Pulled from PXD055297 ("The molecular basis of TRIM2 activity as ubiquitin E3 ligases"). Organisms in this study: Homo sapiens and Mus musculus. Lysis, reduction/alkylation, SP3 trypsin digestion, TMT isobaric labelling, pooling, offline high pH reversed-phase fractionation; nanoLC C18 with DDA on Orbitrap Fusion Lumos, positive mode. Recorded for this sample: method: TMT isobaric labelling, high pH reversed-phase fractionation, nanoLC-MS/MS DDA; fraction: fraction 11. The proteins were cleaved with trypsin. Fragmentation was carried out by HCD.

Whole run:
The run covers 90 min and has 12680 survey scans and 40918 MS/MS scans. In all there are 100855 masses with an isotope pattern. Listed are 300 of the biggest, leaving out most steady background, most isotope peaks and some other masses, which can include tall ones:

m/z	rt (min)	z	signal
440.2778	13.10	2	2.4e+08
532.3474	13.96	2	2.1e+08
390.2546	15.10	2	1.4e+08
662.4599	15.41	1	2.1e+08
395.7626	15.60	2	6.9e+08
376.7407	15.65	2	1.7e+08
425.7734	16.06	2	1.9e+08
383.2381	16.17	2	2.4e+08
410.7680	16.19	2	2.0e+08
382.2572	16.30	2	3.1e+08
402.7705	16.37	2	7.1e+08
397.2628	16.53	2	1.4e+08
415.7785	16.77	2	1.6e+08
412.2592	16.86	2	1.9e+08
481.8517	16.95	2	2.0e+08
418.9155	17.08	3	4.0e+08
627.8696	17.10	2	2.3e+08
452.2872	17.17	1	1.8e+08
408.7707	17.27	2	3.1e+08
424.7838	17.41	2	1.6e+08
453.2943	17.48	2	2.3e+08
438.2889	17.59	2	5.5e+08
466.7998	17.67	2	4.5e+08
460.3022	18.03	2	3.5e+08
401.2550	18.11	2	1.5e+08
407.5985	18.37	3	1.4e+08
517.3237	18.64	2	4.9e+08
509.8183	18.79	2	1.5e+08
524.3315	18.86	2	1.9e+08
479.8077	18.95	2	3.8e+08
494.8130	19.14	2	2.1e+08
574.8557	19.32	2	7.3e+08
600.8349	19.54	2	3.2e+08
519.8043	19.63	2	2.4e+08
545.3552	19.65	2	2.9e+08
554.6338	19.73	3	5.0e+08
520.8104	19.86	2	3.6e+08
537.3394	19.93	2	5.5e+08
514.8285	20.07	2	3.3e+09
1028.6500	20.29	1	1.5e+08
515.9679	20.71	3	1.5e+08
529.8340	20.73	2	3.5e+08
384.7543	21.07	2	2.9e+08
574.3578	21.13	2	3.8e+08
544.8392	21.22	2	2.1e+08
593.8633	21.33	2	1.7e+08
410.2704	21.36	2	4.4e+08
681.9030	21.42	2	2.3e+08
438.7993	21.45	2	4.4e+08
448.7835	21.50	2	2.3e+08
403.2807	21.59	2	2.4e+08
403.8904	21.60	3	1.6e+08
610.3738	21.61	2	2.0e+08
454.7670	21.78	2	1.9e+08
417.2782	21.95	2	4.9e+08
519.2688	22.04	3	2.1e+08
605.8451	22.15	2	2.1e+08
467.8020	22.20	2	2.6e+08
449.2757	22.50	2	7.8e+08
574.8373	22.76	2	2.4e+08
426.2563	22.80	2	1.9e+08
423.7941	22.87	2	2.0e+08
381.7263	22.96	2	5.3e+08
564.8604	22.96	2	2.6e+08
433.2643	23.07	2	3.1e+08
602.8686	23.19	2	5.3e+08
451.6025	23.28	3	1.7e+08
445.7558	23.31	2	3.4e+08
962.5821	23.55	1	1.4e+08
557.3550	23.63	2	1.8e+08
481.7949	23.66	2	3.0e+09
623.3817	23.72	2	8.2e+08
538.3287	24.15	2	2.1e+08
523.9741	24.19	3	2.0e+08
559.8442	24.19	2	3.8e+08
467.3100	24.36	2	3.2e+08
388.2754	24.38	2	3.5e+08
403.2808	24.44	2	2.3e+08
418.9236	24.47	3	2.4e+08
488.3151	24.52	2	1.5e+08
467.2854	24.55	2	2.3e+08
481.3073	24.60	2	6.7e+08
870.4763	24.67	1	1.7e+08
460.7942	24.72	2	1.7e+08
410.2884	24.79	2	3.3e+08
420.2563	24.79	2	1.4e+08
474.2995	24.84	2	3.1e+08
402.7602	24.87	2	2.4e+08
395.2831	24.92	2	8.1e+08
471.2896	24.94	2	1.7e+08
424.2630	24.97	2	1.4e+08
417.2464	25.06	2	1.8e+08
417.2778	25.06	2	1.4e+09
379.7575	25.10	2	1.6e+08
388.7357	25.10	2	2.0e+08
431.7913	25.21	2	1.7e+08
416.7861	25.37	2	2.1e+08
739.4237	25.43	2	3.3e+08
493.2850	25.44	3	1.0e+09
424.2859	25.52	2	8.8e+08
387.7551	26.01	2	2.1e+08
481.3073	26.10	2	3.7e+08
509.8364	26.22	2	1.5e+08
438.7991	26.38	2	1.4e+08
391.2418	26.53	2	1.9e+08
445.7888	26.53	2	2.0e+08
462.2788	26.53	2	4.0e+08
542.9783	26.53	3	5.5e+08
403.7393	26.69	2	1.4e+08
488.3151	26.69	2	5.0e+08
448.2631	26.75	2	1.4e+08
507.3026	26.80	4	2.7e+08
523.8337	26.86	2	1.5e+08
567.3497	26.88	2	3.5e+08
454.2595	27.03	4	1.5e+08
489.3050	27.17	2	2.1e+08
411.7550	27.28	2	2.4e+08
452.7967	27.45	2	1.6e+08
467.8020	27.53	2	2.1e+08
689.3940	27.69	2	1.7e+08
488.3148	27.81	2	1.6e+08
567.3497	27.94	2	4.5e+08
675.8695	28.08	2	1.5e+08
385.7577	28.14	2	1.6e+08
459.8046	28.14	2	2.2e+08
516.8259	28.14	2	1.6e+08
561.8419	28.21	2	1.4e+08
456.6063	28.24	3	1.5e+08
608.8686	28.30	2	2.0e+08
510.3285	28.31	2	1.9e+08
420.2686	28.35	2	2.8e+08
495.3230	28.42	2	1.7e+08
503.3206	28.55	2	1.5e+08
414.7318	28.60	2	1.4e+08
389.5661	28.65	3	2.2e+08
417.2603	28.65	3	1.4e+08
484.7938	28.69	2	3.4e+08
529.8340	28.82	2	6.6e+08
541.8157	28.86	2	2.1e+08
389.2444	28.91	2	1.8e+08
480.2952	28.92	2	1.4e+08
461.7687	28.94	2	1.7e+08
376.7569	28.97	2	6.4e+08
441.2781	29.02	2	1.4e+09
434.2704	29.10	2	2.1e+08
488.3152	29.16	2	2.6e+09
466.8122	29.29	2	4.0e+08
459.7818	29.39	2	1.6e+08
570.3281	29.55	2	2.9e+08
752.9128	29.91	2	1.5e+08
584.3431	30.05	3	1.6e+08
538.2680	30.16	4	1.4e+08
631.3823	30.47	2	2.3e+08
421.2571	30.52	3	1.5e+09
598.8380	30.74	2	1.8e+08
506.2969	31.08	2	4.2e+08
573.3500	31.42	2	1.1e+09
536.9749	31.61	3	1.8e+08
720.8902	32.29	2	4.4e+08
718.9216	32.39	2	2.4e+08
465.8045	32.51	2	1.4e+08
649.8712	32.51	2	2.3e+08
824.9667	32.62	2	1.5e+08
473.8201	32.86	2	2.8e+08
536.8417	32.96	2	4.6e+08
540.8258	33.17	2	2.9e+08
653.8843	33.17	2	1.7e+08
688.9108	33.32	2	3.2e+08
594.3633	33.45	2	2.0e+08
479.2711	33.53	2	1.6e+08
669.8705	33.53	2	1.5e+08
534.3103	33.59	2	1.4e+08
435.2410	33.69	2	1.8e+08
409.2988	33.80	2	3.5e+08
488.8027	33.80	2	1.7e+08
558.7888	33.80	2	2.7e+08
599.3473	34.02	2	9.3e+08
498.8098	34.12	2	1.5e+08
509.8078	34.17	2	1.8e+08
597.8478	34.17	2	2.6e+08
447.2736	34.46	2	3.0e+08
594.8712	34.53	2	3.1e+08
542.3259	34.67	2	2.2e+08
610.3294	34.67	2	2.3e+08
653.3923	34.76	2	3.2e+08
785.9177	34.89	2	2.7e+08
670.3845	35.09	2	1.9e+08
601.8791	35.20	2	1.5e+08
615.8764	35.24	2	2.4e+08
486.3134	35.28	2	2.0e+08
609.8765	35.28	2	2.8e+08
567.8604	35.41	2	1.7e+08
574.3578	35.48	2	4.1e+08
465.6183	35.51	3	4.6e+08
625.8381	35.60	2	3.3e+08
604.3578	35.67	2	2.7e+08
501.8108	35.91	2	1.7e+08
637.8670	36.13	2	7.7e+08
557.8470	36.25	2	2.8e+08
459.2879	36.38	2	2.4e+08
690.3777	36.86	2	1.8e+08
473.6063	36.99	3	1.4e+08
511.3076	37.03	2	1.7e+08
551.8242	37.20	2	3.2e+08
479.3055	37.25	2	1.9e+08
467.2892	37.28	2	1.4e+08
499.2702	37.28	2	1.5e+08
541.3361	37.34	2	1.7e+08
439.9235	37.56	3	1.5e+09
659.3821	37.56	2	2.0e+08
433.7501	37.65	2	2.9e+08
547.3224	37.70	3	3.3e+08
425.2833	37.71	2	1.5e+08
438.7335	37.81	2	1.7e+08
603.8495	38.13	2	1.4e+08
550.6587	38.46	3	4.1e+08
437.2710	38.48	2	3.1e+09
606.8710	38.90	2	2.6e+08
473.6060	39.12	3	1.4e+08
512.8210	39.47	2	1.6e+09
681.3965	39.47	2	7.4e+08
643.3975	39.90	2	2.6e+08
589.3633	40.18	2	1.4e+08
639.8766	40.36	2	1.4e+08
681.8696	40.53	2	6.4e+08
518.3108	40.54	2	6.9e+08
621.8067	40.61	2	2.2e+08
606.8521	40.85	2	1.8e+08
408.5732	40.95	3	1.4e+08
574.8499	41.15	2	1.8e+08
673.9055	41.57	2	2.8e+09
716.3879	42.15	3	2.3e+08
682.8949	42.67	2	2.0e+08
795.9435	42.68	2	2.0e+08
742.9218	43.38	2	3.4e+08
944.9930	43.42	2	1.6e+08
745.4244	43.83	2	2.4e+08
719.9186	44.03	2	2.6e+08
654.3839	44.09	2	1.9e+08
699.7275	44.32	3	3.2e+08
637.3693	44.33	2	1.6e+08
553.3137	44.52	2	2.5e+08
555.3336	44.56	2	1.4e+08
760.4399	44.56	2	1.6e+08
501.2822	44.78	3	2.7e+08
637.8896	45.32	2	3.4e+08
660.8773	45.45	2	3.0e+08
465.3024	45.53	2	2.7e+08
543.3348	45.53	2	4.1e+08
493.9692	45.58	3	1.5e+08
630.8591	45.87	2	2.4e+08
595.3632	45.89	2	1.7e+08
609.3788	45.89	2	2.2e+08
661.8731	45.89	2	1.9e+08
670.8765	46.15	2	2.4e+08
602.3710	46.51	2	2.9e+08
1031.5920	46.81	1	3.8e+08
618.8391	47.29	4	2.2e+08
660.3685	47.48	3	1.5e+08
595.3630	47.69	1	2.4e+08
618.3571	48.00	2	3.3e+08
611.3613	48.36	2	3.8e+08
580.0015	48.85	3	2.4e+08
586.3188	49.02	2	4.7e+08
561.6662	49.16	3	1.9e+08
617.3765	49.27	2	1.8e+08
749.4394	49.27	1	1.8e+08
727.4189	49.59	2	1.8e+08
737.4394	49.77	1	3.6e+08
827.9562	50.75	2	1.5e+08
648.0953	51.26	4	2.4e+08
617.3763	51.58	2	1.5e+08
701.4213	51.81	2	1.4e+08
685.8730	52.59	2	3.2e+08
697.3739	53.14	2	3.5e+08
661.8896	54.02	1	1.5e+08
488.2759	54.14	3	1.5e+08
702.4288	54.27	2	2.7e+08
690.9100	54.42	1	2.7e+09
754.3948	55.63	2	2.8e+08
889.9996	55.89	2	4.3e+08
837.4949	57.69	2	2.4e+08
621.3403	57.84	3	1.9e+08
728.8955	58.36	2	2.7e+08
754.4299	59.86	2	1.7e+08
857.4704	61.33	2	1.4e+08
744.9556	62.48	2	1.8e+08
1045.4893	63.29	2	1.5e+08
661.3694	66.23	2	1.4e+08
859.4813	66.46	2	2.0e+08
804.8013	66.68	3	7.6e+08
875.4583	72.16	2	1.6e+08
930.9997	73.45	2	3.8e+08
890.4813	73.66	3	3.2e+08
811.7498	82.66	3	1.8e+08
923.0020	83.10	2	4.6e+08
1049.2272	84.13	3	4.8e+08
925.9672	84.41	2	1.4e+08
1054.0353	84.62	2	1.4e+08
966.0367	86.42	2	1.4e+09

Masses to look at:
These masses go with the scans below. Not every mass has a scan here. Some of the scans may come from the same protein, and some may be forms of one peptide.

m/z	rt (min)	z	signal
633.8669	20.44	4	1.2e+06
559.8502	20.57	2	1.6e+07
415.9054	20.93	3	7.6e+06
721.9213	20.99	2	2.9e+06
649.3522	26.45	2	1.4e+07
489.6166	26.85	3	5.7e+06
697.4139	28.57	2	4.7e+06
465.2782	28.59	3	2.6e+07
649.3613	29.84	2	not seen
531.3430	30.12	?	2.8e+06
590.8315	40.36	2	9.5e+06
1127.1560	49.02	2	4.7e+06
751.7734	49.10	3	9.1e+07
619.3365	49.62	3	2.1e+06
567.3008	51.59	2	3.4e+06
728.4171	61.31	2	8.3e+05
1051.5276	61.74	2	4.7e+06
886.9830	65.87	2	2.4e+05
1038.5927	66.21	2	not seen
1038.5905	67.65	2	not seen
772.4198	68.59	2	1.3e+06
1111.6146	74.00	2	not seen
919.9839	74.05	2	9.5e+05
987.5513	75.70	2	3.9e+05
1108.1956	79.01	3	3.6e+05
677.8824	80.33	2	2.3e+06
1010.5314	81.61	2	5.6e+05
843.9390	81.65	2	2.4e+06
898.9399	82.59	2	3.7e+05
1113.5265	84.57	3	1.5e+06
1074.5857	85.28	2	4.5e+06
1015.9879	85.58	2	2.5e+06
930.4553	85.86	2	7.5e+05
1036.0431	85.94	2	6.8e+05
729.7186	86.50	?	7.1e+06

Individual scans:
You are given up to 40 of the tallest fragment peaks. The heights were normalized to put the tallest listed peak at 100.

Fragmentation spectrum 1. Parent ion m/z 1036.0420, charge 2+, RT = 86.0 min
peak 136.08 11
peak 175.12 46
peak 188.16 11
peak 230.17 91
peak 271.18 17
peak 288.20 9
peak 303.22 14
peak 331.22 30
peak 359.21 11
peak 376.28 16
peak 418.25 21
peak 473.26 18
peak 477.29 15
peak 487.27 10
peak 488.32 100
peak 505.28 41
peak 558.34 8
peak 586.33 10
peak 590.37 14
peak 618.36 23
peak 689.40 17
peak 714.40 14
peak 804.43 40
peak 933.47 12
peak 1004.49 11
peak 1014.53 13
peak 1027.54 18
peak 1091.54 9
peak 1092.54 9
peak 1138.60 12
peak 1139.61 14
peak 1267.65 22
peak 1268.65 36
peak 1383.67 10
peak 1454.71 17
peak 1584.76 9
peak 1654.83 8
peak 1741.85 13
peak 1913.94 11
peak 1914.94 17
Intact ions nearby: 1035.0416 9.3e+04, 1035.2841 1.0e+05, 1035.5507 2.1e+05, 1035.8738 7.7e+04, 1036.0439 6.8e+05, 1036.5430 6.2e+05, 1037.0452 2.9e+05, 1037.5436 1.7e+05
Peak labels:
175.12 → y1
288.20 → y2
488.32 → y4
1138.60 → y10
1267.65 → y11
331.22 → b1
418.25 → b2
505.28 → b3
618.36 → b4
689.40 → b5
804.43 → b6
933.47 → b7
1091.54 → b9
271.18 → y2-NH3
487.27 → b3-H2O
303.22 → a1
477.29 → a3
590.37 → a4
1027.54 → precursor-NH3++
136.08 → imm Y
230.17 → whole tag
1092.54 → b9 isotope
1139.61 → y10 isotope
Proposed peptide: (+229.16)-TSSIADEGTYTLDSILR (near certain)

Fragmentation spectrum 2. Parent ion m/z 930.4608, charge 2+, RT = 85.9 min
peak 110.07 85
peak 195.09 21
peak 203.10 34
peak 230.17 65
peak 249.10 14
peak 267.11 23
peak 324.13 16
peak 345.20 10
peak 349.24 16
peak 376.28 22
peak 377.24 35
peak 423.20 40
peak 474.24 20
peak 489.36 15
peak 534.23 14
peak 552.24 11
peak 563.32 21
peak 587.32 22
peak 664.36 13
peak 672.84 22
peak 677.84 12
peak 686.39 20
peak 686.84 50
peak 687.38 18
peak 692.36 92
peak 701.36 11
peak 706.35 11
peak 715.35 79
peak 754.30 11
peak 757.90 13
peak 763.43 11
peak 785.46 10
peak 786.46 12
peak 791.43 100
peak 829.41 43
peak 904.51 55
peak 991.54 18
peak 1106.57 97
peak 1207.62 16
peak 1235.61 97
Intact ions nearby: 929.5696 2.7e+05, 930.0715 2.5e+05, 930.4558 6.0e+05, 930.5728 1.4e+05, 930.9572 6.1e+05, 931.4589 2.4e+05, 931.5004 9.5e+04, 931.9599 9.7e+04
Peak labels:
203.10 → y2
377.24 → b1
563.32 → b2
692.36 → b3
791.43 → b4
904.51 → b5
991.54 → b6
1106.57 → b7
1235.61 → b8
686.84 → b9++
715.35 → b10++
829.41 → b12++
677.84 → b9-H2O++
706.35 → b10-H2O++
349.24 → a1
664.36 → a3
763.43 → a4
1207.62 → a8
195.09 → int HG
249.10 → int EH-H2O
267.11 → int EH
324.13 → int EHG
423.20 → int HGID
110.07 → imm H
230.17 → whole tag
Proposed peptide: (+229.16)-FWEVISDEHGIDPS (very likely)

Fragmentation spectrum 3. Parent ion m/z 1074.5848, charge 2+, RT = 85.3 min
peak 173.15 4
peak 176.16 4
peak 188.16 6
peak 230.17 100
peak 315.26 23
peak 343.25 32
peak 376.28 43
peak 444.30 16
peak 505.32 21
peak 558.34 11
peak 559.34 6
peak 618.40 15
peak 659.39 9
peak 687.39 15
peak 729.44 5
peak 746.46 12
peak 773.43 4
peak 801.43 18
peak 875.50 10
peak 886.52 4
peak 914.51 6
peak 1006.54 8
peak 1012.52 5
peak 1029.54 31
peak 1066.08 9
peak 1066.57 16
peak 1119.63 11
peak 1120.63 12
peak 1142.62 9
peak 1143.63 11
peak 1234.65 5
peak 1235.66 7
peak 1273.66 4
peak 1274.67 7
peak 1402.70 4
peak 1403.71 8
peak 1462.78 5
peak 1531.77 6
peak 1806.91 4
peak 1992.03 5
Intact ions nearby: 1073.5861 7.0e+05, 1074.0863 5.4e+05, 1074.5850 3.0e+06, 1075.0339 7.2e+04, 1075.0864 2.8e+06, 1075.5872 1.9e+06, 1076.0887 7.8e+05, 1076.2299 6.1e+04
Peak labels:
376.28 → y1
505.32 → y2
618.40 → y3
746.46 → y4
875.50 → y5
1006.54 → y6
1119.63 → y7
1234.65 → y8
343.25 → b1
444.30 → b2
558.34 → b3
687.39 → b4
801.43 → b5
914.51 → b6
1029.54 → b7
1142.62 → b8
1273.66 → b9
1402.70 → b10
729.44 → y4-NH3
1012.52 → b7-NH3
315.26 → a1
659.39 → a4
773.43 → a5
886.52 → a6
1066.08 → precursor-NH3++
230.17 → whole tag
1066.57 → precursor-NH3++ isotope
1120.63 → y7 isotope
1143.63 → b8 isotope
1235.66 → y8 isotope
1274.67 → b9 isotope
Proposed peptide: (+229.16)-LTNENLDLMEQLEK(+229.16) (near certain)

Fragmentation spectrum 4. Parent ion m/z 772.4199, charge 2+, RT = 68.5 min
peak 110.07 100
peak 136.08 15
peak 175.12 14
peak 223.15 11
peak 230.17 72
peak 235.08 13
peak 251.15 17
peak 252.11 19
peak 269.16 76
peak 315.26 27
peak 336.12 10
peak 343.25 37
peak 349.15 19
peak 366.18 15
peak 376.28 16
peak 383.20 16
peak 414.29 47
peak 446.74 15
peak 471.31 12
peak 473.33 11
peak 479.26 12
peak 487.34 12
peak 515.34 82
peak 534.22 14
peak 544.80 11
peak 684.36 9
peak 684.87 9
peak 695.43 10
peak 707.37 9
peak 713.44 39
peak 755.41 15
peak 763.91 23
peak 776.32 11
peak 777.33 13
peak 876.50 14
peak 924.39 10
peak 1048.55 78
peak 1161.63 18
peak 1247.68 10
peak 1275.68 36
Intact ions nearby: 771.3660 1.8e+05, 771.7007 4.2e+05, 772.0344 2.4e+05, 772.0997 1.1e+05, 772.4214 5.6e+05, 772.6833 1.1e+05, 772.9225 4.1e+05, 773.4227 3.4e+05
Peak labels:
269.16 → y2
383.20 → y3
343.25 → b1
414.29 → b2
515.34 → b3
713.44 → b5
876.50 → b6
1048.55 → b8
1161.63 → b9
1275.68 → b10
251.15 → y2-H2O
366.18 → y3-NH3
479.26 → y4-NH3
695.43 → b5-H2O
315.26 → a1
487.34 → a3
1247.68 → a10
763.91 → precursor-NH3++
252.11 → int NH
336.12 → int YGD
534.22 → int PTYGD
110.07 → imm H
136.08 → imm Y
230.17 → whole tag
Proposed peptide: (+229.16)-LATPTYGDLNHL (near certain)

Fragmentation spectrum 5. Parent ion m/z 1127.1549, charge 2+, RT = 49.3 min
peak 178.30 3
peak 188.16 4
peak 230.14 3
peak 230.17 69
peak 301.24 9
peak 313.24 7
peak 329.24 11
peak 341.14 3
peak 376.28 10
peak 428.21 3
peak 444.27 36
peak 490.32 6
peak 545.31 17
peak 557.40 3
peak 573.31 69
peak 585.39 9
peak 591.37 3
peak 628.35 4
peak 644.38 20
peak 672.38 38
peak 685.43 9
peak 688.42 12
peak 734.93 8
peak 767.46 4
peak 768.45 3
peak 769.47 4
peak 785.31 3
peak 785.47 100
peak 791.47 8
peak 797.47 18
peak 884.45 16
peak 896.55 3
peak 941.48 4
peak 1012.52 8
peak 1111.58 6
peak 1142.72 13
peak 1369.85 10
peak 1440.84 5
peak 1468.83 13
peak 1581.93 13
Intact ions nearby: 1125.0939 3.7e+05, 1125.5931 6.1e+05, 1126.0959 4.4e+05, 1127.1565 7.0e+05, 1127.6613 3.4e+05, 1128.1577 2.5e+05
Peak labels:
376.28 → y1
490.32 → y2
591.37 → y3
688.42 → y4
785.47 → y5
1142.72 → y6
1369.85 → y9
685.43 → y9++
1581.93 → y11
791.47 → y11++
329.24 → b1
444.27 → b2
573.31 → b3
672.38 → b4
884.45 → b6
941.48 → b7
1012.52 → b8
1111.58 → b9
1468.83 → b10
734.93 → b10++
767.46 → y5-H2O
768.45 → y5-NH3
301.24 → a1
545.31 → a3
644.38 → a4
1440.84 → a10
341.14 → int PDGA
585.39 → int GAVK(+229.16)
797.47 → int PDGAVK(+229.16)
230.17 → whole tag
Proposed peptide: (+229.16)-VDEVPDGAVK(+229.16)PPTNK(+229.16) (near certain)

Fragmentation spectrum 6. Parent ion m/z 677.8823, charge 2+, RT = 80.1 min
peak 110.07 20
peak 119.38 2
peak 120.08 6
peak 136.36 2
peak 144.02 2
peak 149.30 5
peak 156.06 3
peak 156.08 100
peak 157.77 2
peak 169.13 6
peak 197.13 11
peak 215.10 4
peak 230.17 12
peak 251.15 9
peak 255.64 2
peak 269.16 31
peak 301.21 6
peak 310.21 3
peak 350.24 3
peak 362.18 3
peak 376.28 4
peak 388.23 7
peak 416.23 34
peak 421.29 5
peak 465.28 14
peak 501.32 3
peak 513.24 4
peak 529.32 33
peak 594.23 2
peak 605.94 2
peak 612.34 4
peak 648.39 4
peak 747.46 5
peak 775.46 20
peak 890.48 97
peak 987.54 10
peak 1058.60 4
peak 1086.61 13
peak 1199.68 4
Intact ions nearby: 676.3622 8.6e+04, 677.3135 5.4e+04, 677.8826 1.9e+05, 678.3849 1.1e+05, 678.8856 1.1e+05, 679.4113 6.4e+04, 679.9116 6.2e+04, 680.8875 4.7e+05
Peak labels:
156.08 → y1
269.16 → y2
465.28 → y4
301.21 → b1
416.23 → b2
529.32 → b3
775.46 → b5
890.48 → b6
987.54 → b7
1086.61 → b8
1199.68 → b9
251.15 → y2-H2O
501.32 → a3
747.46 → a5
1058.60 → a8
169.13 → int PV-CO
197.13 → int PV
215.10 → int VD
310.21 → int PVL
110.07 → imm H
120.08 → imm F
230.17 → whole tag
Proposed peptide: (+229.16)-ADIFVDPVLH (near certain)

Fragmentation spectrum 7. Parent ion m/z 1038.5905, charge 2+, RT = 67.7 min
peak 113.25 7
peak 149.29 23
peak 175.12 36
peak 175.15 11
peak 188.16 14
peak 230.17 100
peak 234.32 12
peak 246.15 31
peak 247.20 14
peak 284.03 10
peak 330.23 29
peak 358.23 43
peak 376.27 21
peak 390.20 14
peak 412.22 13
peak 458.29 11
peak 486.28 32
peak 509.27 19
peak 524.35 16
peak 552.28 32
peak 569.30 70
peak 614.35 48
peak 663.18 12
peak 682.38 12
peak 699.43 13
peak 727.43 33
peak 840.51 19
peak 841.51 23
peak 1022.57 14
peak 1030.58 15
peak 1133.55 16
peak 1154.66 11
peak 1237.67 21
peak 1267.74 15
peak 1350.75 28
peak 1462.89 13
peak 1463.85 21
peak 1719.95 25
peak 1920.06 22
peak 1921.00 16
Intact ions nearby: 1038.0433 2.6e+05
Peak labels:
175.12 → y1
246.15 → y2
569.30 → y5
682.38 → y6
358.23 → b1
486.28 → b2
614.35 → b3
727.43 → b4
840.51 → b5
552.28 → y5-NH3
1022.57 → b7-NH3
330.23 → a1
458.29 → a2
699.43 → a4
230.17 → whole tag
Proposed peptide: (+229.16)-QQQLLAQNLQLPPEAR (near certain)

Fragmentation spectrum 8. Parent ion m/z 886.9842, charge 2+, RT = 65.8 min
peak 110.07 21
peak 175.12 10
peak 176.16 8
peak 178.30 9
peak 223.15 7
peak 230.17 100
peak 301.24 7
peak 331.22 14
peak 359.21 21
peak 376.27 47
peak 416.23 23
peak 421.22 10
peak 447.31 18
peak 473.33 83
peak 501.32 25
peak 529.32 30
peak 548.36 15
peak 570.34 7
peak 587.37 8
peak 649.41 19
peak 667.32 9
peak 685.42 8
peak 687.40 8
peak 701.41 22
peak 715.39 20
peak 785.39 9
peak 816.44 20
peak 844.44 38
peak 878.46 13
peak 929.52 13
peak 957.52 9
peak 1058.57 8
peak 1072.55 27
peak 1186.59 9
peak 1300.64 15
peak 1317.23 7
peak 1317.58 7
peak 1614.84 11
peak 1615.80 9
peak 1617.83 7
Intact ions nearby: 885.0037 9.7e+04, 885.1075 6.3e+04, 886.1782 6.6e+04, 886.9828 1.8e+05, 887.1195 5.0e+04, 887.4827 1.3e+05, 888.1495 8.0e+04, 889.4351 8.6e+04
Peak labels:
376.27 → y1
473.33 → y2
587.37 → y3
701.41 → y4
816.44 → y5
929.52 → y6
1058.57 → y7
359.21 → b1
416.23 → b2
529.32 → b3
715.39 → b4
844.44 → b5
957.52 → b6
1072.55 → b7
1186.59 → b8
1300.64 → b9
570.34 → y3-NH3
331.22 → a1
501.32 → a3
687.40 → a4
878.46 → precursor-NH3++
230.17 → whole tag
Proposed peptide: (+229.16)-EGLWEIDNNPK(+229.16) (near certain)

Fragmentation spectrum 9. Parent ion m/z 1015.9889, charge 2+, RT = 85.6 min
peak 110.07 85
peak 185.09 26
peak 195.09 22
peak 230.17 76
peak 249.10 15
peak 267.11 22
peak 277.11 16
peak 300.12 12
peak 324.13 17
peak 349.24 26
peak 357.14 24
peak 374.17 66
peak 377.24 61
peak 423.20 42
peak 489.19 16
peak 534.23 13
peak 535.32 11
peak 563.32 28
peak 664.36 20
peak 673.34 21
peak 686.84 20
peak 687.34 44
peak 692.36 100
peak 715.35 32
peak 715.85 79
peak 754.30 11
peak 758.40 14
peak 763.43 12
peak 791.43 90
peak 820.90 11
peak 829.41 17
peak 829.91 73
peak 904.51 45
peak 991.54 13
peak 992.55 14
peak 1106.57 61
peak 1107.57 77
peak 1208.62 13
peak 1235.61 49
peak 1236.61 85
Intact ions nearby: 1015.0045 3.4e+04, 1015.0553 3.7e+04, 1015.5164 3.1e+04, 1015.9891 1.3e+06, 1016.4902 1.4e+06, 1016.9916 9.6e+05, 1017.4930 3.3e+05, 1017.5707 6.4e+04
Against scan 2, this peptide measures about 171.06 Da heavier. The peaks in common include scan 2's b4, b5, b6, b7, b8, b9++, b10++ and b12++. Moved by the same mass: scan 2's y2 to 374.17 (y4 here).
Peak labels:
277.11 → y3
374.17 → y4
489.19 → y5
377.24 → b1
563.32 → b2
692.36 → b3
791.43 → b4
904.51 → b5
991.54 → b6
1106.57 → b7
1235.61 → b8
686.84 → b9++
715.35 → b10++
829.41 → b12++
357.14 → y4-NH3
349.24 → a1
535.32 → a2
763.43 → a4
185.09 → int PS
195.09 → int HG
249.10 → int EH-H2O
267.11 → int EH
300.12 → int DPS
324.13 → int EHG
423.20 → int HGID
110.07 → imm H
230.17 → whole tag
992.55 → b6 isotope
1107.57 → b7 isotope
Proposed peptide: (+229.16)-FWEVISDEHGIDPSGN (near certain)

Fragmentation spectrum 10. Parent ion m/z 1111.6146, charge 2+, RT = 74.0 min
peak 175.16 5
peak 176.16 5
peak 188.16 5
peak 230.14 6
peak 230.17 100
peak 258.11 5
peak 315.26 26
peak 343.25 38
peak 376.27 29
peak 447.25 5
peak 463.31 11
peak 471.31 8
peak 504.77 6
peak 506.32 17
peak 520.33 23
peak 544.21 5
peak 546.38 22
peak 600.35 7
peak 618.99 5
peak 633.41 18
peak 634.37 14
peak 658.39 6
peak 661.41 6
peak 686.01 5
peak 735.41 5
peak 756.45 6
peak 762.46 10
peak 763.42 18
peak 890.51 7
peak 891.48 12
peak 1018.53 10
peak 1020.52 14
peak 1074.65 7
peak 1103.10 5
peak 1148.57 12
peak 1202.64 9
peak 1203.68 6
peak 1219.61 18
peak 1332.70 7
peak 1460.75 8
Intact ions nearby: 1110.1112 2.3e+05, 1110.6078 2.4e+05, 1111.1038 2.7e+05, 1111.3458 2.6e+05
Peak labels:
376.27 → y1
463.31 → y2
520.33 → y3
633.41 → y4
762.46 → y5
890.51 → y6
343.25 → b1
506.32 → b2
634.37 → b3
763.42 → b4
891.48 → b5
1020.52 → b6
1148.57 → b7
1219.61 → b8
1332.70 → b9
1460.75 → b10
315.26 → a1
258.11 → int QE
230.17 → whole tag
Proposed peptide: (+229.16)-IYQEQEQALQELGSK(+229.16) (very likely)
Probable co-eluting peptide: (+229.16)-IQEGVFDINNEANGIK(+229.16) [z=2] - b2 471.31, y3 546.38, b3 600.35, b5 756.45, b7 1018.53

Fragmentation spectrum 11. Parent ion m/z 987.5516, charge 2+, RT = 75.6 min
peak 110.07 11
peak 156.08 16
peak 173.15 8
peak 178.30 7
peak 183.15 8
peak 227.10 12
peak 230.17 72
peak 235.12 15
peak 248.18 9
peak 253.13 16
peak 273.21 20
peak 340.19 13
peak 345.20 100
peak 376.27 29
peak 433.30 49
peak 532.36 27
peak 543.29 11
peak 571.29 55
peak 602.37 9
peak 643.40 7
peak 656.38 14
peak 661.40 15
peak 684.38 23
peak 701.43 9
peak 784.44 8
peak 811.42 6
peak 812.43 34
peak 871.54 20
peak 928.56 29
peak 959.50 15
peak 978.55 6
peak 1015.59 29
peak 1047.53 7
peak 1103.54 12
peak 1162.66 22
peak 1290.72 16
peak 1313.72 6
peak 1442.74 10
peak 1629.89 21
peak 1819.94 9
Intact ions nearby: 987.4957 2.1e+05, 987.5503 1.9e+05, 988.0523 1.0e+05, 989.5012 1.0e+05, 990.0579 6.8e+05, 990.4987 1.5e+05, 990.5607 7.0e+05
Peak labels:
376.27 → y1
433.30 → y2
532.36 → y3
661.40 → y4
871.54 → y6
928.56 → y7
1015.59 → y8
1162.66 → y9
1290.72 → y10
1629.89 → y13
345.20 → b1
571.29 → b3
684.38 → b4
812.43 → b5
959.50 → b6
1103.54 → b8
1442.74 → b11
643.40 → y4-H2O
543.29 → a3
656.38 → a4
784.44 → a5
978.55 → precursor-H2O++
227.10 → int PE
340.19 → int PEI
230.17 → whole tag
Proposed peptide: (+229.16)-DPEIQFSGPLEVGK(+229.16) (near certain)

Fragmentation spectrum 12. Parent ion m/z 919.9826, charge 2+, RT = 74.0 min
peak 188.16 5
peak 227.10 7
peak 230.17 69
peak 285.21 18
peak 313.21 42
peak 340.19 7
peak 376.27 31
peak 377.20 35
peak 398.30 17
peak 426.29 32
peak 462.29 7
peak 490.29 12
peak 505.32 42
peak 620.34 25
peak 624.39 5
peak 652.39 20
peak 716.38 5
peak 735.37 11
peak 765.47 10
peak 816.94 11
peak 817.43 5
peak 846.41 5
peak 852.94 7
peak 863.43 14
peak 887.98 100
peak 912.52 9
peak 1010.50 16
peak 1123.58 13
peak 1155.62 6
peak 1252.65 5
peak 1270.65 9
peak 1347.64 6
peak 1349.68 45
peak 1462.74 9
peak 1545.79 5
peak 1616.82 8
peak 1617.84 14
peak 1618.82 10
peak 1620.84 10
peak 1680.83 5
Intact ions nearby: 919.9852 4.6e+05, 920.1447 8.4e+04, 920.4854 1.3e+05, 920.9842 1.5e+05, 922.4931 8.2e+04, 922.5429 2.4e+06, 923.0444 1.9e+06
Peak labels:
376.27 → y1
505.32 → y2
620.34 → y3
735.37 → y4
863.43 → y5
1010.50 → y6
1123.58 → y7
1349.68 → y9
377.20 → b1
490.29 → b2
716.38 → b4
846.41 → y5-NH3
426.29 → b2-CH4SO
652.39 → b4-CH4SO
765.47 → b5-CH4SO
1155.62 → b8-CH4SO
1270.65 → b9-CH4SO
462.29 → a2
887.98 → precursor-CH4SO++
340.19 → int LPE
230.17 → whole tag
Proposed peptide: (+229.16)-M(+15.99)LPELFQDDEK(+229.16) (near certain)

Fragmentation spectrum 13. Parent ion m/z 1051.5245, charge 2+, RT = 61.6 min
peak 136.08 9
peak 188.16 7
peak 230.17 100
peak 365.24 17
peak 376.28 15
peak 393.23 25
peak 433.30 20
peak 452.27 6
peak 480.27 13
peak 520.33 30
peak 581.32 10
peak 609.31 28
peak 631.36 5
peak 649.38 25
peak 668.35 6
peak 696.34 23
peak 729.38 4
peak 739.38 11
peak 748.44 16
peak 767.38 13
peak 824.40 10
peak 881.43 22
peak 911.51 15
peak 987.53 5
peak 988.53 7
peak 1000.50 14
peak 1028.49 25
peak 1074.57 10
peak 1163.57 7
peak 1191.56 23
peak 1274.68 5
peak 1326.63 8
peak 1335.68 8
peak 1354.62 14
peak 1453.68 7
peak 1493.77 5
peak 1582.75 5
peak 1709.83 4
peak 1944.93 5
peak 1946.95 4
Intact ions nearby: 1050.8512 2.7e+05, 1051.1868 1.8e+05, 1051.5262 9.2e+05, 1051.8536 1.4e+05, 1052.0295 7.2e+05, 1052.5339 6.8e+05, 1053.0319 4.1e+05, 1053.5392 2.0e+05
Peak labels:
376.28 → y1
433.30 → y2
520.33 → y3
649.38 → y4
748.44 → y5
911.51 → y6
1074.57 → y7
1335.68 → y10
668.35 → y10++
1709.83 → y14
393.23 → b1
480.27 → b2
609.31 → b3
696.34 → b4
767.38 → b5
824.40 → b6
881.43 → b7
1028.49 → b8
1191.56 → b9
1354.62 → b10
1453.68 → b11
631.36 → y4-H2O
365.24 → a1
452.27 → a2
581.32 → a3
739.38 → a5
1000.50 → a8
1163.57 → a9
1326.63 → a10
136.08 → imm Y
230.17 → whole tag
Proposed peptide: (+229.16)-YSESAGGFYYVESGK(+229.16) (near certain)

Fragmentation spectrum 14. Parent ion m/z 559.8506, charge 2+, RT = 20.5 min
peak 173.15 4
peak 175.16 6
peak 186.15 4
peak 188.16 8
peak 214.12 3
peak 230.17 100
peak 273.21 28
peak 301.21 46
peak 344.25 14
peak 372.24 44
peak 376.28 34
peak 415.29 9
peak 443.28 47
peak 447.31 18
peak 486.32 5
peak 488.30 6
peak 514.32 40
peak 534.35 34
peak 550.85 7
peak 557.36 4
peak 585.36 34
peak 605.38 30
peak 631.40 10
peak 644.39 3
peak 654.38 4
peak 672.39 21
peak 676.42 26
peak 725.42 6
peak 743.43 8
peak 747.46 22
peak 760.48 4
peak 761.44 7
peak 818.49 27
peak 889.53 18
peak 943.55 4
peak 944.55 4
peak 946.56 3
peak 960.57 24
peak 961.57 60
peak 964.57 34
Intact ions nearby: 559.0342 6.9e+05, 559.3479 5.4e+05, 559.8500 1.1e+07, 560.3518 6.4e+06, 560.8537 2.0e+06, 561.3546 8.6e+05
Peak labels:
376.28 → y1
447.31 → y2
534.35 → y3
605.38 → y4
676.42 → y5
747.46 → y6
818.49 → y7
301.21 → b1
372.24 → b2
443.28 → b3
514.32 → b4
585.36 → b5
672.39 → b6
743.43 → b7
654.38 → b6-H2O
725.42 → b7-H2O
273.21 → a1
344.25 → a2
415.29 → a3
486.32 → a4
557.36 → a5
644.39 → a6
550.85 → precursor-H2O++
214.12 → int AAA
230.17 → whole tag
Proposed peptide: (+229.16)-AAAAASAK(+229.16) (near certain)

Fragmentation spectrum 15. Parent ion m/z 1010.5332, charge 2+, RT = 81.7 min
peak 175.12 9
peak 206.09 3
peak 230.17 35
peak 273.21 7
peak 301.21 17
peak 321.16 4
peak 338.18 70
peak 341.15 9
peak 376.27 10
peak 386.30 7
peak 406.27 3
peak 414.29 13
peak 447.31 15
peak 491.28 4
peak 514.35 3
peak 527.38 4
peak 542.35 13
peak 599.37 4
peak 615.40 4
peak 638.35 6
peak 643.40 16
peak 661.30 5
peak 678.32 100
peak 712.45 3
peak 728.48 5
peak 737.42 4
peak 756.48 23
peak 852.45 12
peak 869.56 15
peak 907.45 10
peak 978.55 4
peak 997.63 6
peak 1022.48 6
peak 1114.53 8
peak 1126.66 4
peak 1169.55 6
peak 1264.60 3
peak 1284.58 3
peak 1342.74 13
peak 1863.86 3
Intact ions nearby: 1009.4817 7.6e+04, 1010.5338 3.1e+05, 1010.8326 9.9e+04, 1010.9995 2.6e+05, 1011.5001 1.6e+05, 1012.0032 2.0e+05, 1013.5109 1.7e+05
Peak labels:
175.12 → y1
338.18 → y2
678.32 → y6
301.21 → b1
414.29 → b2
542.35 → b3
643.40 → b4
756.48 → b5
869.56 → b6
997.63 → b7
1126.66 → b8
1342.74 → b10
321.16 → y2-NH3
661.30 → y6-NH3
273.21 → a1
386.30 → a2
514.35 → a3
615.40 → a4
728.48 → a5
341.15 → int DPGA
230.17 → whole tag
Proposed peptide: (+229.16)-ALQTLIQETDPGADYR (near certain)

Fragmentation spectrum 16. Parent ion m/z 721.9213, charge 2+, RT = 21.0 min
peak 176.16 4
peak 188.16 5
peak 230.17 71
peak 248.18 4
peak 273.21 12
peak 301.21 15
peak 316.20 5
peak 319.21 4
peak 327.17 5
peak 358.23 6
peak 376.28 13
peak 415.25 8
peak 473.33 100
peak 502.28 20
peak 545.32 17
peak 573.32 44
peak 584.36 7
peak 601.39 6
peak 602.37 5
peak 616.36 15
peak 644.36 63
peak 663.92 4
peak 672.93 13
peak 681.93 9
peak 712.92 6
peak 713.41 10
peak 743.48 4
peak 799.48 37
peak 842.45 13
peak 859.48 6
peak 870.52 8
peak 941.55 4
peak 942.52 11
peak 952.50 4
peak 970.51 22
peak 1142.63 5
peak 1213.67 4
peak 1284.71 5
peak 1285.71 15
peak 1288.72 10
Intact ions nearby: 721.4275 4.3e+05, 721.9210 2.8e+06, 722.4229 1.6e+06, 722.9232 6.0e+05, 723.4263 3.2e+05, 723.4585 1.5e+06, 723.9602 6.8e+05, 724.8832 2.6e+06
Peak labels:
376.28 → y1
473.33 → y2
601.39 → y3
799.48 → y5
870.52 → y6
1142.63 → y10
301.21 → b1
358.23 → b2
415.25 → b3
502.28 → b4
573.32 → b5
644.36 → b6
842.45 → b8
970.51 → b9
584.36 → y3-NH3
952.50 → b9-H2O
273.21 → a1
545.32 → a5
616.36 → a6
942.52 → a9
712.92 → precursor-H2O++
713.41 → precursor-NH3++
327.17 → int PTQ
230.17 → whole tag
Proposed peptide: (+229.16)-AGGSAAPTQPK(+229.16) (near certain)

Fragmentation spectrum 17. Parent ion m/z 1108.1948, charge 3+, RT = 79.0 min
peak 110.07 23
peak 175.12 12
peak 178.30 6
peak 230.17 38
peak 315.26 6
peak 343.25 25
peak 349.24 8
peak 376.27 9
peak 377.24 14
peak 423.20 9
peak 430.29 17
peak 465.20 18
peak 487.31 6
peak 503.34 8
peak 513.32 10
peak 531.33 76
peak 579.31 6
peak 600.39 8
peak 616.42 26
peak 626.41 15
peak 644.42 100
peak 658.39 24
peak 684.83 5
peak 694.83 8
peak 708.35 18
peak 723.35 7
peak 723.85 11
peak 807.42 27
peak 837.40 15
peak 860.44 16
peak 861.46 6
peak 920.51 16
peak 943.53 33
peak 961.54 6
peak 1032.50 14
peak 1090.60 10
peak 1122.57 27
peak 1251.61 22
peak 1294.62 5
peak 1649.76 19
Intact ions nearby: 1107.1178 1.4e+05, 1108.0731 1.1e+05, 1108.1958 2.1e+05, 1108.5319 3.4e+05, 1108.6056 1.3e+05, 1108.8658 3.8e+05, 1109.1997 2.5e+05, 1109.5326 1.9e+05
Peak labels:
175.12 → y1
658.39 → y5
860.44 → y7
1032.50 → y9
1294.62 → y11
1649.76 → y15
377.24 → b1
579.31 → b2
708.35 → b3
807.42 → b4
920.51 → b5
1122.57 → b7
1251.61 → b8
694.83 → b9++
723.35 → b10++
837.40 → b12++
349.24 → a1
423.20 → int HGID
110.07 → imm H
230.17 → whole tag
723.85 → b10++ isotope
Proposed peptide: (+229.16)-FW(+15.99)EVISDEHGIDPSGNYVGDSDLQLER (very likely)

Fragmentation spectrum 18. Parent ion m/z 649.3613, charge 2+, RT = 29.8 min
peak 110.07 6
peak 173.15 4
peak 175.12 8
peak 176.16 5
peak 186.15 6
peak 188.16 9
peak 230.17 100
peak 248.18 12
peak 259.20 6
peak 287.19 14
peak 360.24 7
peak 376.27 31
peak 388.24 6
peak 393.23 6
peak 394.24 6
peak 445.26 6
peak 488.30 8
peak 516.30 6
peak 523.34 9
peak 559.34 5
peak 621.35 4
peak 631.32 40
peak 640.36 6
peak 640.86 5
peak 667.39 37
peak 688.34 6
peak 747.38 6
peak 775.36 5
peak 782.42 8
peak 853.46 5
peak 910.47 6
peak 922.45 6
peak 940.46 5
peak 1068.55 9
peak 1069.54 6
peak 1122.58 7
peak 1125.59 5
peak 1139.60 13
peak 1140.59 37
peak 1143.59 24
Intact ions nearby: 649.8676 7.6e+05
Peak labels:
376.27 → y1
523.34 → y2
667.39 → y4
782.42 → y5
853.46 → y6
910.47 → y7
287.19 → b1
388.24 → b2
445.26 → b3
516.30 → b4
631.32 → b5
688.34 → b6
922.45 → b8
259.20 → a1
360.24 → a2
488.30 → a4
230.17 → whole tag
Proposed peptide: (+229.16)-GTGAN(+0.98)GSFK(+229.16) (near certain)

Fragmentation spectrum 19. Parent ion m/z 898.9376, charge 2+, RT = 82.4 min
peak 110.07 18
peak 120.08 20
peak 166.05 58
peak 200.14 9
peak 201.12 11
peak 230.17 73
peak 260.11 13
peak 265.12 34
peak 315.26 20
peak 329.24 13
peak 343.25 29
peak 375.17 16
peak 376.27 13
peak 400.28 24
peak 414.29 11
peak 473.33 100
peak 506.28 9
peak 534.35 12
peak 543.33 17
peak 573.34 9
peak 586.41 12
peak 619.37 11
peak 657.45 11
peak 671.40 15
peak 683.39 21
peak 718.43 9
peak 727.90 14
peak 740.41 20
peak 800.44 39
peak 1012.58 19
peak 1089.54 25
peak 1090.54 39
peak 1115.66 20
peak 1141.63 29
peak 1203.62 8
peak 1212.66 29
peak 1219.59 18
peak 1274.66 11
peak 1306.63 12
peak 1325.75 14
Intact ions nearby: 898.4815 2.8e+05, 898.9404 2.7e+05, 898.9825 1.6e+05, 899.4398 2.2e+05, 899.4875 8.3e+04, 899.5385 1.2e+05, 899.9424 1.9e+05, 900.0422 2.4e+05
Peak labels:
166.05 → y1
265.12 → y2
329.24 → b1
400.28 → b2
683.39 → b5
740.41 → b6
1089.54 → b9
201.12 → y2-CH4SO
375.17 → y3-H2O
120.08 → imm F
230.17 → whole tag
Proposed peptide: (+229.16)-VAPADGFSDLAMQVM(+15.99) (near certain)

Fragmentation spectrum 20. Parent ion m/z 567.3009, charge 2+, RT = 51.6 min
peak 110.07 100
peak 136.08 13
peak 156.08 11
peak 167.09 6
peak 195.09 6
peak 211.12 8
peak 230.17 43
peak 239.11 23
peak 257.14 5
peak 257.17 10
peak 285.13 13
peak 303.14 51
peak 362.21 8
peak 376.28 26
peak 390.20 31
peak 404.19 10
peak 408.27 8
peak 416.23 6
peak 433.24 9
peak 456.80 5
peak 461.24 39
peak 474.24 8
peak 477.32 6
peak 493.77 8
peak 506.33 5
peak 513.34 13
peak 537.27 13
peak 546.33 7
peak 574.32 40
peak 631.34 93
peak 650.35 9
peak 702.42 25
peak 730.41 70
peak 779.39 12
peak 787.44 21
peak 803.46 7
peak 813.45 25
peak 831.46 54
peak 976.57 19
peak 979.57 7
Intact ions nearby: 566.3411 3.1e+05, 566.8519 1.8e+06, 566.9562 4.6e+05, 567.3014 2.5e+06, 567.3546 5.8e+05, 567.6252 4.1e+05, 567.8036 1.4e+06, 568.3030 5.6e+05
Peak labels:
303.14 → y2
404.19 → y3
390.20 → b1
461.24 → b2
574.32 → b3
631.34 → b4
730.41 → b5
831.46 → b6
285.13 → y2-H2O
813.45 → b6-H2O
362.21 → a1
433.24 → a2
546.33 → a3
702.42 → a5
803.46 → a6
211.12 → int TH-CO
239.11 → int TH
110.07 → imm H
230.17 → whole tag
Proposed peptide: (+229.16)-C(+57.02)AIGVTHF (near certain)

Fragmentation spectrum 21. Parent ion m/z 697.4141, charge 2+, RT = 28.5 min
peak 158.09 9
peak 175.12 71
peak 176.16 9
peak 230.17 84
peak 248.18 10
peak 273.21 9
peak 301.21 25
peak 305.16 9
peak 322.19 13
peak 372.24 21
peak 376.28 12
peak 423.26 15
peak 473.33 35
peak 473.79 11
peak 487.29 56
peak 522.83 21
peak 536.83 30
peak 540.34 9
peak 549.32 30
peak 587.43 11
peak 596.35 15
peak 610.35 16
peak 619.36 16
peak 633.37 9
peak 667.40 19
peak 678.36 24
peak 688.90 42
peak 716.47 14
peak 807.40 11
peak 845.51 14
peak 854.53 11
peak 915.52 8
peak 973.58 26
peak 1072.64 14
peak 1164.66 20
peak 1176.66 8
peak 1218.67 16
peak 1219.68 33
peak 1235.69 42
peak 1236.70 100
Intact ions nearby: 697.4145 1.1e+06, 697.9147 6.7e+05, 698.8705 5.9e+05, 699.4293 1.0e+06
Peak labels:
175.12 → y1
322.19 → y2
549.32 → y4
678.36 → y5
807.40 → y6
587.43 → b1
716.47 → b2
845.51 → b3
973.58 → b4
487.29 → b4++
1072.64 → b5
536.83 → b5++
610.35 → b6++
158.09 → y1-NH3
305.16 → y2-NH3
688.90 → precursor-NH3++
230.17 → whole tag
Proposed peptide: (+229.16)-K(+229.16)EEQVFR (near certain)

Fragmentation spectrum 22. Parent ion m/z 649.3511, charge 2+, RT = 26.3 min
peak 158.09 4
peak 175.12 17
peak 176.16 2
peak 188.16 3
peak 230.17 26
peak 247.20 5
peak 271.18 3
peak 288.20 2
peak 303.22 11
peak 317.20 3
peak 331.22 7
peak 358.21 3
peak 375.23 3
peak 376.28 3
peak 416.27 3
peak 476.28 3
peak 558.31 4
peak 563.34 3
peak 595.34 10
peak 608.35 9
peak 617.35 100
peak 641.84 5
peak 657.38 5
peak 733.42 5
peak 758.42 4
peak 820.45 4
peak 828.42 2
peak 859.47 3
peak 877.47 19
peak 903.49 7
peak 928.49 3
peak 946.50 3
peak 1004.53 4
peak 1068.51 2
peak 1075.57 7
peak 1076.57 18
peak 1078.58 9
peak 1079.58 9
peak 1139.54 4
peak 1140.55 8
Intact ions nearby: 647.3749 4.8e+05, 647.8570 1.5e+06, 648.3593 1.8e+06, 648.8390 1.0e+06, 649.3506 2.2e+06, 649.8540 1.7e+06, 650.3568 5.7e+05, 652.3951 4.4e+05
Peak labels:
175.12 → y1
288.20 → y2
375.23 → y3
476.28 → y4
733.42 → y7
820.45 → y8
331.22 → b1
158.09 → y1-NH3
271.18 → y2-NH3
358.21 → y3-NH3
903.49 → y9-CH4SO
558.31 → b4-CH4SO
657.38 → b5-CH4SO
758.42 → b6-CH4SO
859.47 → b7-CH4SO
946.50 → b8-CH4SO
303.22 → a1
617.35 → precursor-CH4SO++
230.17 → whole tag
Proposed peptide: (+229.16)-TM(+15.99)SGVTTSLR (near certain)

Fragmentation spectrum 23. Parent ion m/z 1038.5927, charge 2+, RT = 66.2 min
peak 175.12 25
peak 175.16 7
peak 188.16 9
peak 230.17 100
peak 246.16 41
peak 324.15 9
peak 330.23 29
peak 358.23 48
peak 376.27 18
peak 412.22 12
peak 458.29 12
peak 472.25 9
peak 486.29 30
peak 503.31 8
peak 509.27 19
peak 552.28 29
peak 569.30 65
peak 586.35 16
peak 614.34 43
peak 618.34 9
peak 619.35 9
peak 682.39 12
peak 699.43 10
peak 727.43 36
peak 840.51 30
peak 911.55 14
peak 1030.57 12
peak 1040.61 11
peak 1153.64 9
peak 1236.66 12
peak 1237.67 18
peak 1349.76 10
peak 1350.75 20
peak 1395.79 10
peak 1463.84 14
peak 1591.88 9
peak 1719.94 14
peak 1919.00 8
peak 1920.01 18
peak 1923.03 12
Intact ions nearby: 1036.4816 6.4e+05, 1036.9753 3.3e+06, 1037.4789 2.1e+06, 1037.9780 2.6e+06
The same precursor as scan 7. Recurring here: that scan's b2, b3, b4, b5, y1, y2, y5 and y6.
Peak labels:
175.12 → y1
246.16 → y2
472.25 → y4
569.30 → y5
682.39 → y6
1236.66 → y11
1349.76 → y12
358.23 → b1
486.29 → b2
614.34 → b3
727.43 → b4
840.51 → b5
911.55 → b6
1153.64 → b8
552.28 → y5-NH3
330.23 → a1
458.29 → a2
586.35 → a3
699.43 → a4
324.15 → int PPE
230.17 → whole tag
1237.67 → y11 isotope
Proposed peptide: (+229.16)-QQQLLAQNLQLPPEAR (near certain)

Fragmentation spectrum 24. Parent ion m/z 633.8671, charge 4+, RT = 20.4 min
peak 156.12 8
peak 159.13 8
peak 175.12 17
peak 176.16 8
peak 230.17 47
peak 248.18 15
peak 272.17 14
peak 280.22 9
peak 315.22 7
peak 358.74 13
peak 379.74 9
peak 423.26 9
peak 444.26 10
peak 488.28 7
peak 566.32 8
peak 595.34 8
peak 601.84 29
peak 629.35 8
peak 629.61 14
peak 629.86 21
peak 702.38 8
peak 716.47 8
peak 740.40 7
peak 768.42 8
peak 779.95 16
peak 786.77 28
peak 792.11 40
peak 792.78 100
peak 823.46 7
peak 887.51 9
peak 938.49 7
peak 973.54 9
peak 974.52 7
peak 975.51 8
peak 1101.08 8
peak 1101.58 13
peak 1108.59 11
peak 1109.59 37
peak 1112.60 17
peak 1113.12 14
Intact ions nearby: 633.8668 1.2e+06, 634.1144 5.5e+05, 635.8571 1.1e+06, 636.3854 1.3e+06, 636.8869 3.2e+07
Peak labels:
175.12 → y1
272.17 → y2
315.22 → y3++
379.74 → y4++
887.51 → y5
444.26 → y5++
779.95 → y9++
716.47 → b2
358.74 → b2++
423.26 → b3++
823.46 → b8++
629.35 → precursor-H2O++++
629.61 → precursor-NH3++++
230.17 → whole tag
629.86 → precursor-NH3++++ isotope
Proposed peptide: (+229.16)-K(+229.16)EEEGQK(+229.16)EEEK(+229.16)PR (near certain)

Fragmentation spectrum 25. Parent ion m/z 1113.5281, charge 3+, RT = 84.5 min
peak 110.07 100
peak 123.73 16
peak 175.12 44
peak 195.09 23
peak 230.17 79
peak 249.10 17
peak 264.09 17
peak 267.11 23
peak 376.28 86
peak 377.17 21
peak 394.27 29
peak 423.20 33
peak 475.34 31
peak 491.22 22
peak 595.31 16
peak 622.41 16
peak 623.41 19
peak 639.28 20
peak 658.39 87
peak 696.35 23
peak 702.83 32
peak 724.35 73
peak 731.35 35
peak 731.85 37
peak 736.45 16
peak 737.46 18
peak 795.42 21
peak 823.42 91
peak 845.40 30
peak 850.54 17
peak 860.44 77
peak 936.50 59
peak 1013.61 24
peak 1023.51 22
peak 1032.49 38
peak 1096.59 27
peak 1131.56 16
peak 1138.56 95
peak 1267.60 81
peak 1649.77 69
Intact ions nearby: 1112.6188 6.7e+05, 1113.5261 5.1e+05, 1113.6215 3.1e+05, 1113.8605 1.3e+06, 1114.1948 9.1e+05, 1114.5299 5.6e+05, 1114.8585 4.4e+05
Compared with scan 17, this peptide measures about 16.00 Da heavier. Recurring here: scan 17's y1, y5, y7, y9 and y15. Shifted by that mass: scan 17's b2 to 595.31, b3 to 724.35, b4 to 823.42, b5 to 936.50, b7 to 1138.56.
Peak labels:
175.12 → y1
658.39 → y5
860.44 → y7
1032.49 → y9
1131.56 → y10
1649.77 → y15
595.31 → b2
724.35 → b3
823.42 → b4
936.50 → b5
1138.56 → b7
1267.60 → b8
702.83 → b9++
731.35 → b10++
845.40 → b12++
696.35 → a3
795.42 → a4
195.09 → int HG
249.10 → int EH-H2O
267.11 → int EH
423.20 → int HGID
110.07 → imm H
230.17 → whole tag
731.85 → b10++ isotope
Proposed peptide: (+229.16)-FW(+31.99)EVISDEHGIDPSGNYVGDSDLQLER (very likely)

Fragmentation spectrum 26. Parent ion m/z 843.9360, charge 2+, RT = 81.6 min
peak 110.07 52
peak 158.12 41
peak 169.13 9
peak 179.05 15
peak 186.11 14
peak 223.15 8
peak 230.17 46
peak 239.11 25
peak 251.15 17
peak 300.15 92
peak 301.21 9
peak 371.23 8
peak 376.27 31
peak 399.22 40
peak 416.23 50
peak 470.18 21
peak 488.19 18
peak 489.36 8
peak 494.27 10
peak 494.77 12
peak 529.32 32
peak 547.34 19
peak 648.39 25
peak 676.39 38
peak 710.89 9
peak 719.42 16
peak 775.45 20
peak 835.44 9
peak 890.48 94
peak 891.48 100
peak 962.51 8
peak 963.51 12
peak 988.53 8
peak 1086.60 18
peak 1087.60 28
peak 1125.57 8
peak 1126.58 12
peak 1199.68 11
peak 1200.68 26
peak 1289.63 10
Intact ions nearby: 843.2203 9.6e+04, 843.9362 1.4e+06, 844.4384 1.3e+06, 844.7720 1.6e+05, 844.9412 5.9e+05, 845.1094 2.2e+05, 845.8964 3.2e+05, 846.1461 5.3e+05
Compared with scan 6, the neutral mass is about 332.11 Da heavier. Shared peaks include scan 6's b1, b2, b3, b5, b6, b8 and b9. Shifted by that mass: that scan's y1 to 488.19 (y4 here).
Peak labels:
179.05 → y1
488.19 → y4
301.21 → b1
416.23 → b2
529.32 → b3
676.39 → b4
775.45 → b5
890.48 → b6
1086.60 → b8
1199.68 → b9
470.18 → y4-H2O
648.39 → a4
110.07 → imm H
230.17 → whole tag
891.48 → b6 isotope
Proposed peptide: (+229.16)-ADIFVDPVLHTAC(+57.02) (near certain)

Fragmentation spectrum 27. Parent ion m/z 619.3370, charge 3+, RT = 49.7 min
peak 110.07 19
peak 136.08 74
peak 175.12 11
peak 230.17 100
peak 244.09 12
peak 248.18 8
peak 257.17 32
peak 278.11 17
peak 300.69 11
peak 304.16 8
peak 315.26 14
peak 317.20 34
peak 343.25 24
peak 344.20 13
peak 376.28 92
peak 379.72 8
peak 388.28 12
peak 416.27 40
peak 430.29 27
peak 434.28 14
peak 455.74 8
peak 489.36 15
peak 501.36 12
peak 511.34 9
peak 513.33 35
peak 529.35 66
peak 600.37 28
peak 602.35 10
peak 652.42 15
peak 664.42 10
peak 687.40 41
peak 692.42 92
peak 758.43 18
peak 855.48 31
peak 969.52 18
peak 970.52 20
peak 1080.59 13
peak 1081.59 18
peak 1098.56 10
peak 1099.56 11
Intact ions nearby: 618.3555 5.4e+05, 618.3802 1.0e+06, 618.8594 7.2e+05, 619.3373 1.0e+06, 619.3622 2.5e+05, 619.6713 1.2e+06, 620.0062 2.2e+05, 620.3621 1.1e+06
Peak labels:
376.28 → y1
513.33 → y2
257.17 → y2++
600.37 → y3
300.69 → y3++
687.40 → y4
344.20 → y4++
758.43 → y5
379.72 → y5++
343.25 → b1
430.29 → b2
529.35 → b3
692.42 → b4
855.48 → b5
969.52 → b6
1098.56 → b7
511.34 → b3-H2O
315.26 → a1
501.36 → a3
664.42 → a4
244.09 → int NE
278.11 → int YN
110.07 → imm H
136.08 → imm Y
230.17 → whole tag
970.52 → b6 isotope
1099.56 → b7 isotope
Proposed peptide: (+229.16)-ISVYYNEASSHK(+229.16) (near certain)

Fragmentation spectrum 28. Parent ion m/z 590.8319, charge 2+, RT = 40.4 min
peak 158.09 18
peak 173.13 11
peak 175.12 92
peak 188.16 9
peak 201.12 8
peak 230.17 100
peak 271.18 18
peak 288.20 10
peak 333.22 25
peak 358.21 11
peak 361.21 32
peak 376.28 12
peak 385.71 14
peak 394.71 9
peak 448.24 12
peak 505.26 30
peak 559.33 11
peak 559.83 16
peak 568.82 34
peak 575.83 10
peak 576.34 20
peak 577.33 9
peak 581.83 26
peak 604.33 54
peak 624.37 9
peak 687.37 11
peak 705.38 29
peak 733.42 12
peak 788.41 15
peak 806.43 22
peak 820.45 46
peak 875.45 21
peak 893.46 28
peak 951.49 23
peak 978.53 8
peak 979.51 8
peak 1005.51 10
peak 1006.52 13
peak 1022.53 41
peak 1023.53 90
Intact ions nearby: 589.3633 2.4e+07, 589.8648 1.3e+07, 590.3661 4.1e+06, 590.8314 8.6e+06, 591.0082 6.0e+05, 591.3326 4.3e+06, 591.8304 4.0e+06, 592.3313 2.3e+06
Compared with scan 22, this peptide measures about 117.04 Da lighter. The peaks in common include that scan's y1, y2, y7 and y8.
Peak labels:
175.12 → y1
288.20 → y2
577.33 → y5
733.42 → y7
820.45 → y8
361.21 → b1
448.24 → b2
505.26 → b3
604.33 → b4
705.38 → b5
806.43 → b6
893.46 → b7
158.09 → y1-NH3
271.18 → y2-NH3
358.21 → y3-NH3
687.37 → b5-H2O
788.41 → b6-H2O
875.45 → b7-H2O
333.22 → a1
576.34 → a4
581.83 → precursor-H2O++
173.13 → int VT-CO
201.12 → int VT
230.17 → whole tag
Proposed peptide: (+229.16)-MSGVTTSLR (near certain)

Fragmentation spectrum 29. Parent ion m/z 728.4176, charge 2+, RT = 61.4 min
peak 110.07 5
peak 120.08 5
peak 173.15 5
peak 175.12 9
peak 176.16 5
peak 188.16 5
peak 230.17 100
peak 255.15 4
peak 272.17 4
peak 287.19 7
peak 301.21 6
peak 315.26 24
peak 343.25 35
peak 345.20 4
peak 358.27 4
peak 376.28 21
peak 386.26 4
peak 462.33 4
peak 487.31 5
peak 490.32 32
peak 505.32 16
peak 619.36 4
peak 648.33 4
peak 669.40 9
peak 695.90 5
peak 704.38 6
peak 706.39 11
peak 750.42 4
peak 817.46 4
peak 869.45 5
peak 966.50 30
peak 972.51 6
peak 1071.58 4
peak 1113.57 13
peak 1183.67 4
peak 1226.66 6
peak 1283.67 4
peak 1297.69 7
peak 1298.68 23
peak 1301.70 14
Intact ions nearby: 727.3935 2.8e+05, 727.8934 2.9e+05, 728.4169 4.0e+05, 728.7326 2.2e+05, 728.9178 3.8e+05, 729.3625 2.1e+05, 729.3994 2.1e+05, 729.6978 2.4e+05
Peak labels:
376.28 → y1
619.36 → y3
706.39 → y4
869.45 → y5
1113.57 → y7
343.25 → b1
490.32 → b2
966.50 → b6
358.27 → y1-H2O
315.26 → a1
462.33 → a2
120.08 → imm F
230.17 → whole tag
Proposed peptide: (+229.16)-IFPYSENK(+229.16) (near certain)

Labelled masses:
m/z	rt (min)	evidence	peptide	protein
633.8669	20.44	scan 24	(+229.16)-K(+229.16)EEEGQK(+229.16)EEEK(+229.16)PR	Psip1
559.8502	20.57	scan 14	(+229.16)-AAAAASAK(+229.16)	H1f10
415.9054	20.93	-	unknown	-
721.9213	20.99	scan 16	(+229.16)-AGGSAAPTQPK(+229.16)	H1f10
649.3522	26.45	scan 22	(+229.16)-TM(+15.99)SGVTTSLR	Tubb3 (or a close relative)
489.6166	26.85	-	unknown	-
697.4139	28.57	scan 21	(+229.16)-K(+229.16)EEQVFR	Myo5a
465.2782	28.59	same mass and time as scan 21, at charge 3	(+229.16)-K(+229.16)EEQVFR	Myo5a
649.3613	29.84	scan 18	(+229.16)-GTGAN(+0.98)GSFK(+229.16)	H1f10
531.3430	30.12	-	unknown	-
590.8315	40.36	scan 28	(+229.16)-MSGVTTSLR	Tubb3 (or a close relative)
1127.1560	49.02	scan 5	(+229.16)-VDEVPDGAVK(+229.16)PPTNK(+229.16)	Psip1
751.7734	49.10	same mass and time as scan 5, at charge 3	(+229.16)-VDEVPDGAVK(+229.16)PPTNK(+229.16)	Psip1
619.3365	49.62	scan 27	(+229.16)-ISVYYNEASSHK(+229.16)	Tubb3
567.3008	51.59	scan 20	(+229.16)-C(+57.02)AIGVTHF	Glg1
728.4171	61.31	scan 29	(+229.16)-IFPYSENK(+229.16)	Psip1
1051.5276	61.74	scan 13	(+229.16)-YSESAGGFYYVESGK(+229.16)	Nup160
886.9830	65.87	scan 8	(+229.16)-EGLWEIDNNPK(+229.16)	Psip1
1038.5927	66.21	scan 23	(+229.16)-QQQLLAQNLQLPPEAR	Myo5a
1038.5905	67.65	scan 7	(+229.16)-QQQLLAQNLQLPPEAR	Myo5a
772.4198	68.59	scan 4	(+229.16)-LATPTYGDLNHL	Tubb3
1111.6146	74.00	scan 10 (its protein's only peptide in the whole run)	(+229.16)-IYQEQEQALQELGSK(+229.16)	Rufy2 (rests on one peptide)
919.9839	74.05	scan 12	(+229.16)-M(+15.99)LPELFQDDEK(+229.16)	Myo5a
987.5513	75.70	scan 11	(+229.16)-DPEIQFSGPLEVGK(+229.16)	Vcam1
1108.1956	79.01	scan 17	(+229.16)-FW(+15.99)EVISDEHGIDPSGNYVGDSDLQLER	Tubb3
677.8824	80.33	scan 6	(+229.16)-ADIFVDPVLH	Glg1
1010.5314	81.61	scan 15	(+229.16)-ALQTLIQETDPGADYR	Glg1
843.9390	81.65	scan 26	(+229.16)-ADIFVDPVLHTAC(+57.02)	Glg1
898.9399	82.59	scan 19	(+229.16)-VAPADGFSDLAMQVM(+15.99)	Glg1
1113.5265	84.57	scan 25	(+229.16)-FW(+31.99)EVISDEHGIDPSGNYVGDSDLQLER	Tubb3
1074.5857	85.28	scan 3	(+229.16)-LTNENLDLMEQLEK(+229.16)	a variant or close relative of Myo5a
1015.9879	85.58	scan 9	(+229.16)-FWEVISDEHGIDPSGN	Tubb3
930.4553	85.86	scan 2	(+229.16)-FWEVISDEHGIDPS	Tubb3
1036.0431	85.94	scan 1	(+229.16)-TSSIADEGTYTLDSILR	Myo5a
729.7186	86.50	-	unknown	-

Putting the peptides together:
- Scans 1, 3, 7, 12, 21 and 23: 5 peptides of Unconventional myosin-Va (Myo5a, Q99104) or of its close relatives.
- Scans 2, 4, 9, 17, 22, 25, 27 and 28: 7 peptides of Tubulin beta-3 chain (Tubb3, Q9ERD7). These scans cover residues 20-58, 217-228 and 232-241 of its 450 residues. 2 of the peptides could also come from a close relative.
- Scans 5, 8, 24 and 29: 4 peptides of PC4 and SFRS1-interacting protein (Psip1, Q99JF8). These scans cover residues 25-39, 58-65, 79-89 and 232-244 of its 528 residues.
- Scans 6, 15, 19, 20 and 26: 5 peptides of Golgi apparatus protein 1 (Glg1, Q61543). These scans cover residues 479-494, 730-737, 1055-1067 and 1121-1135 of its 1175 residues.
- Scans 14, 16 and 18: 3 peptides of H1.10 linker histone (H1f10, A0A991ENW0). These scans cover residues 75-85, 157-165 and 214-221 of its 239 residues.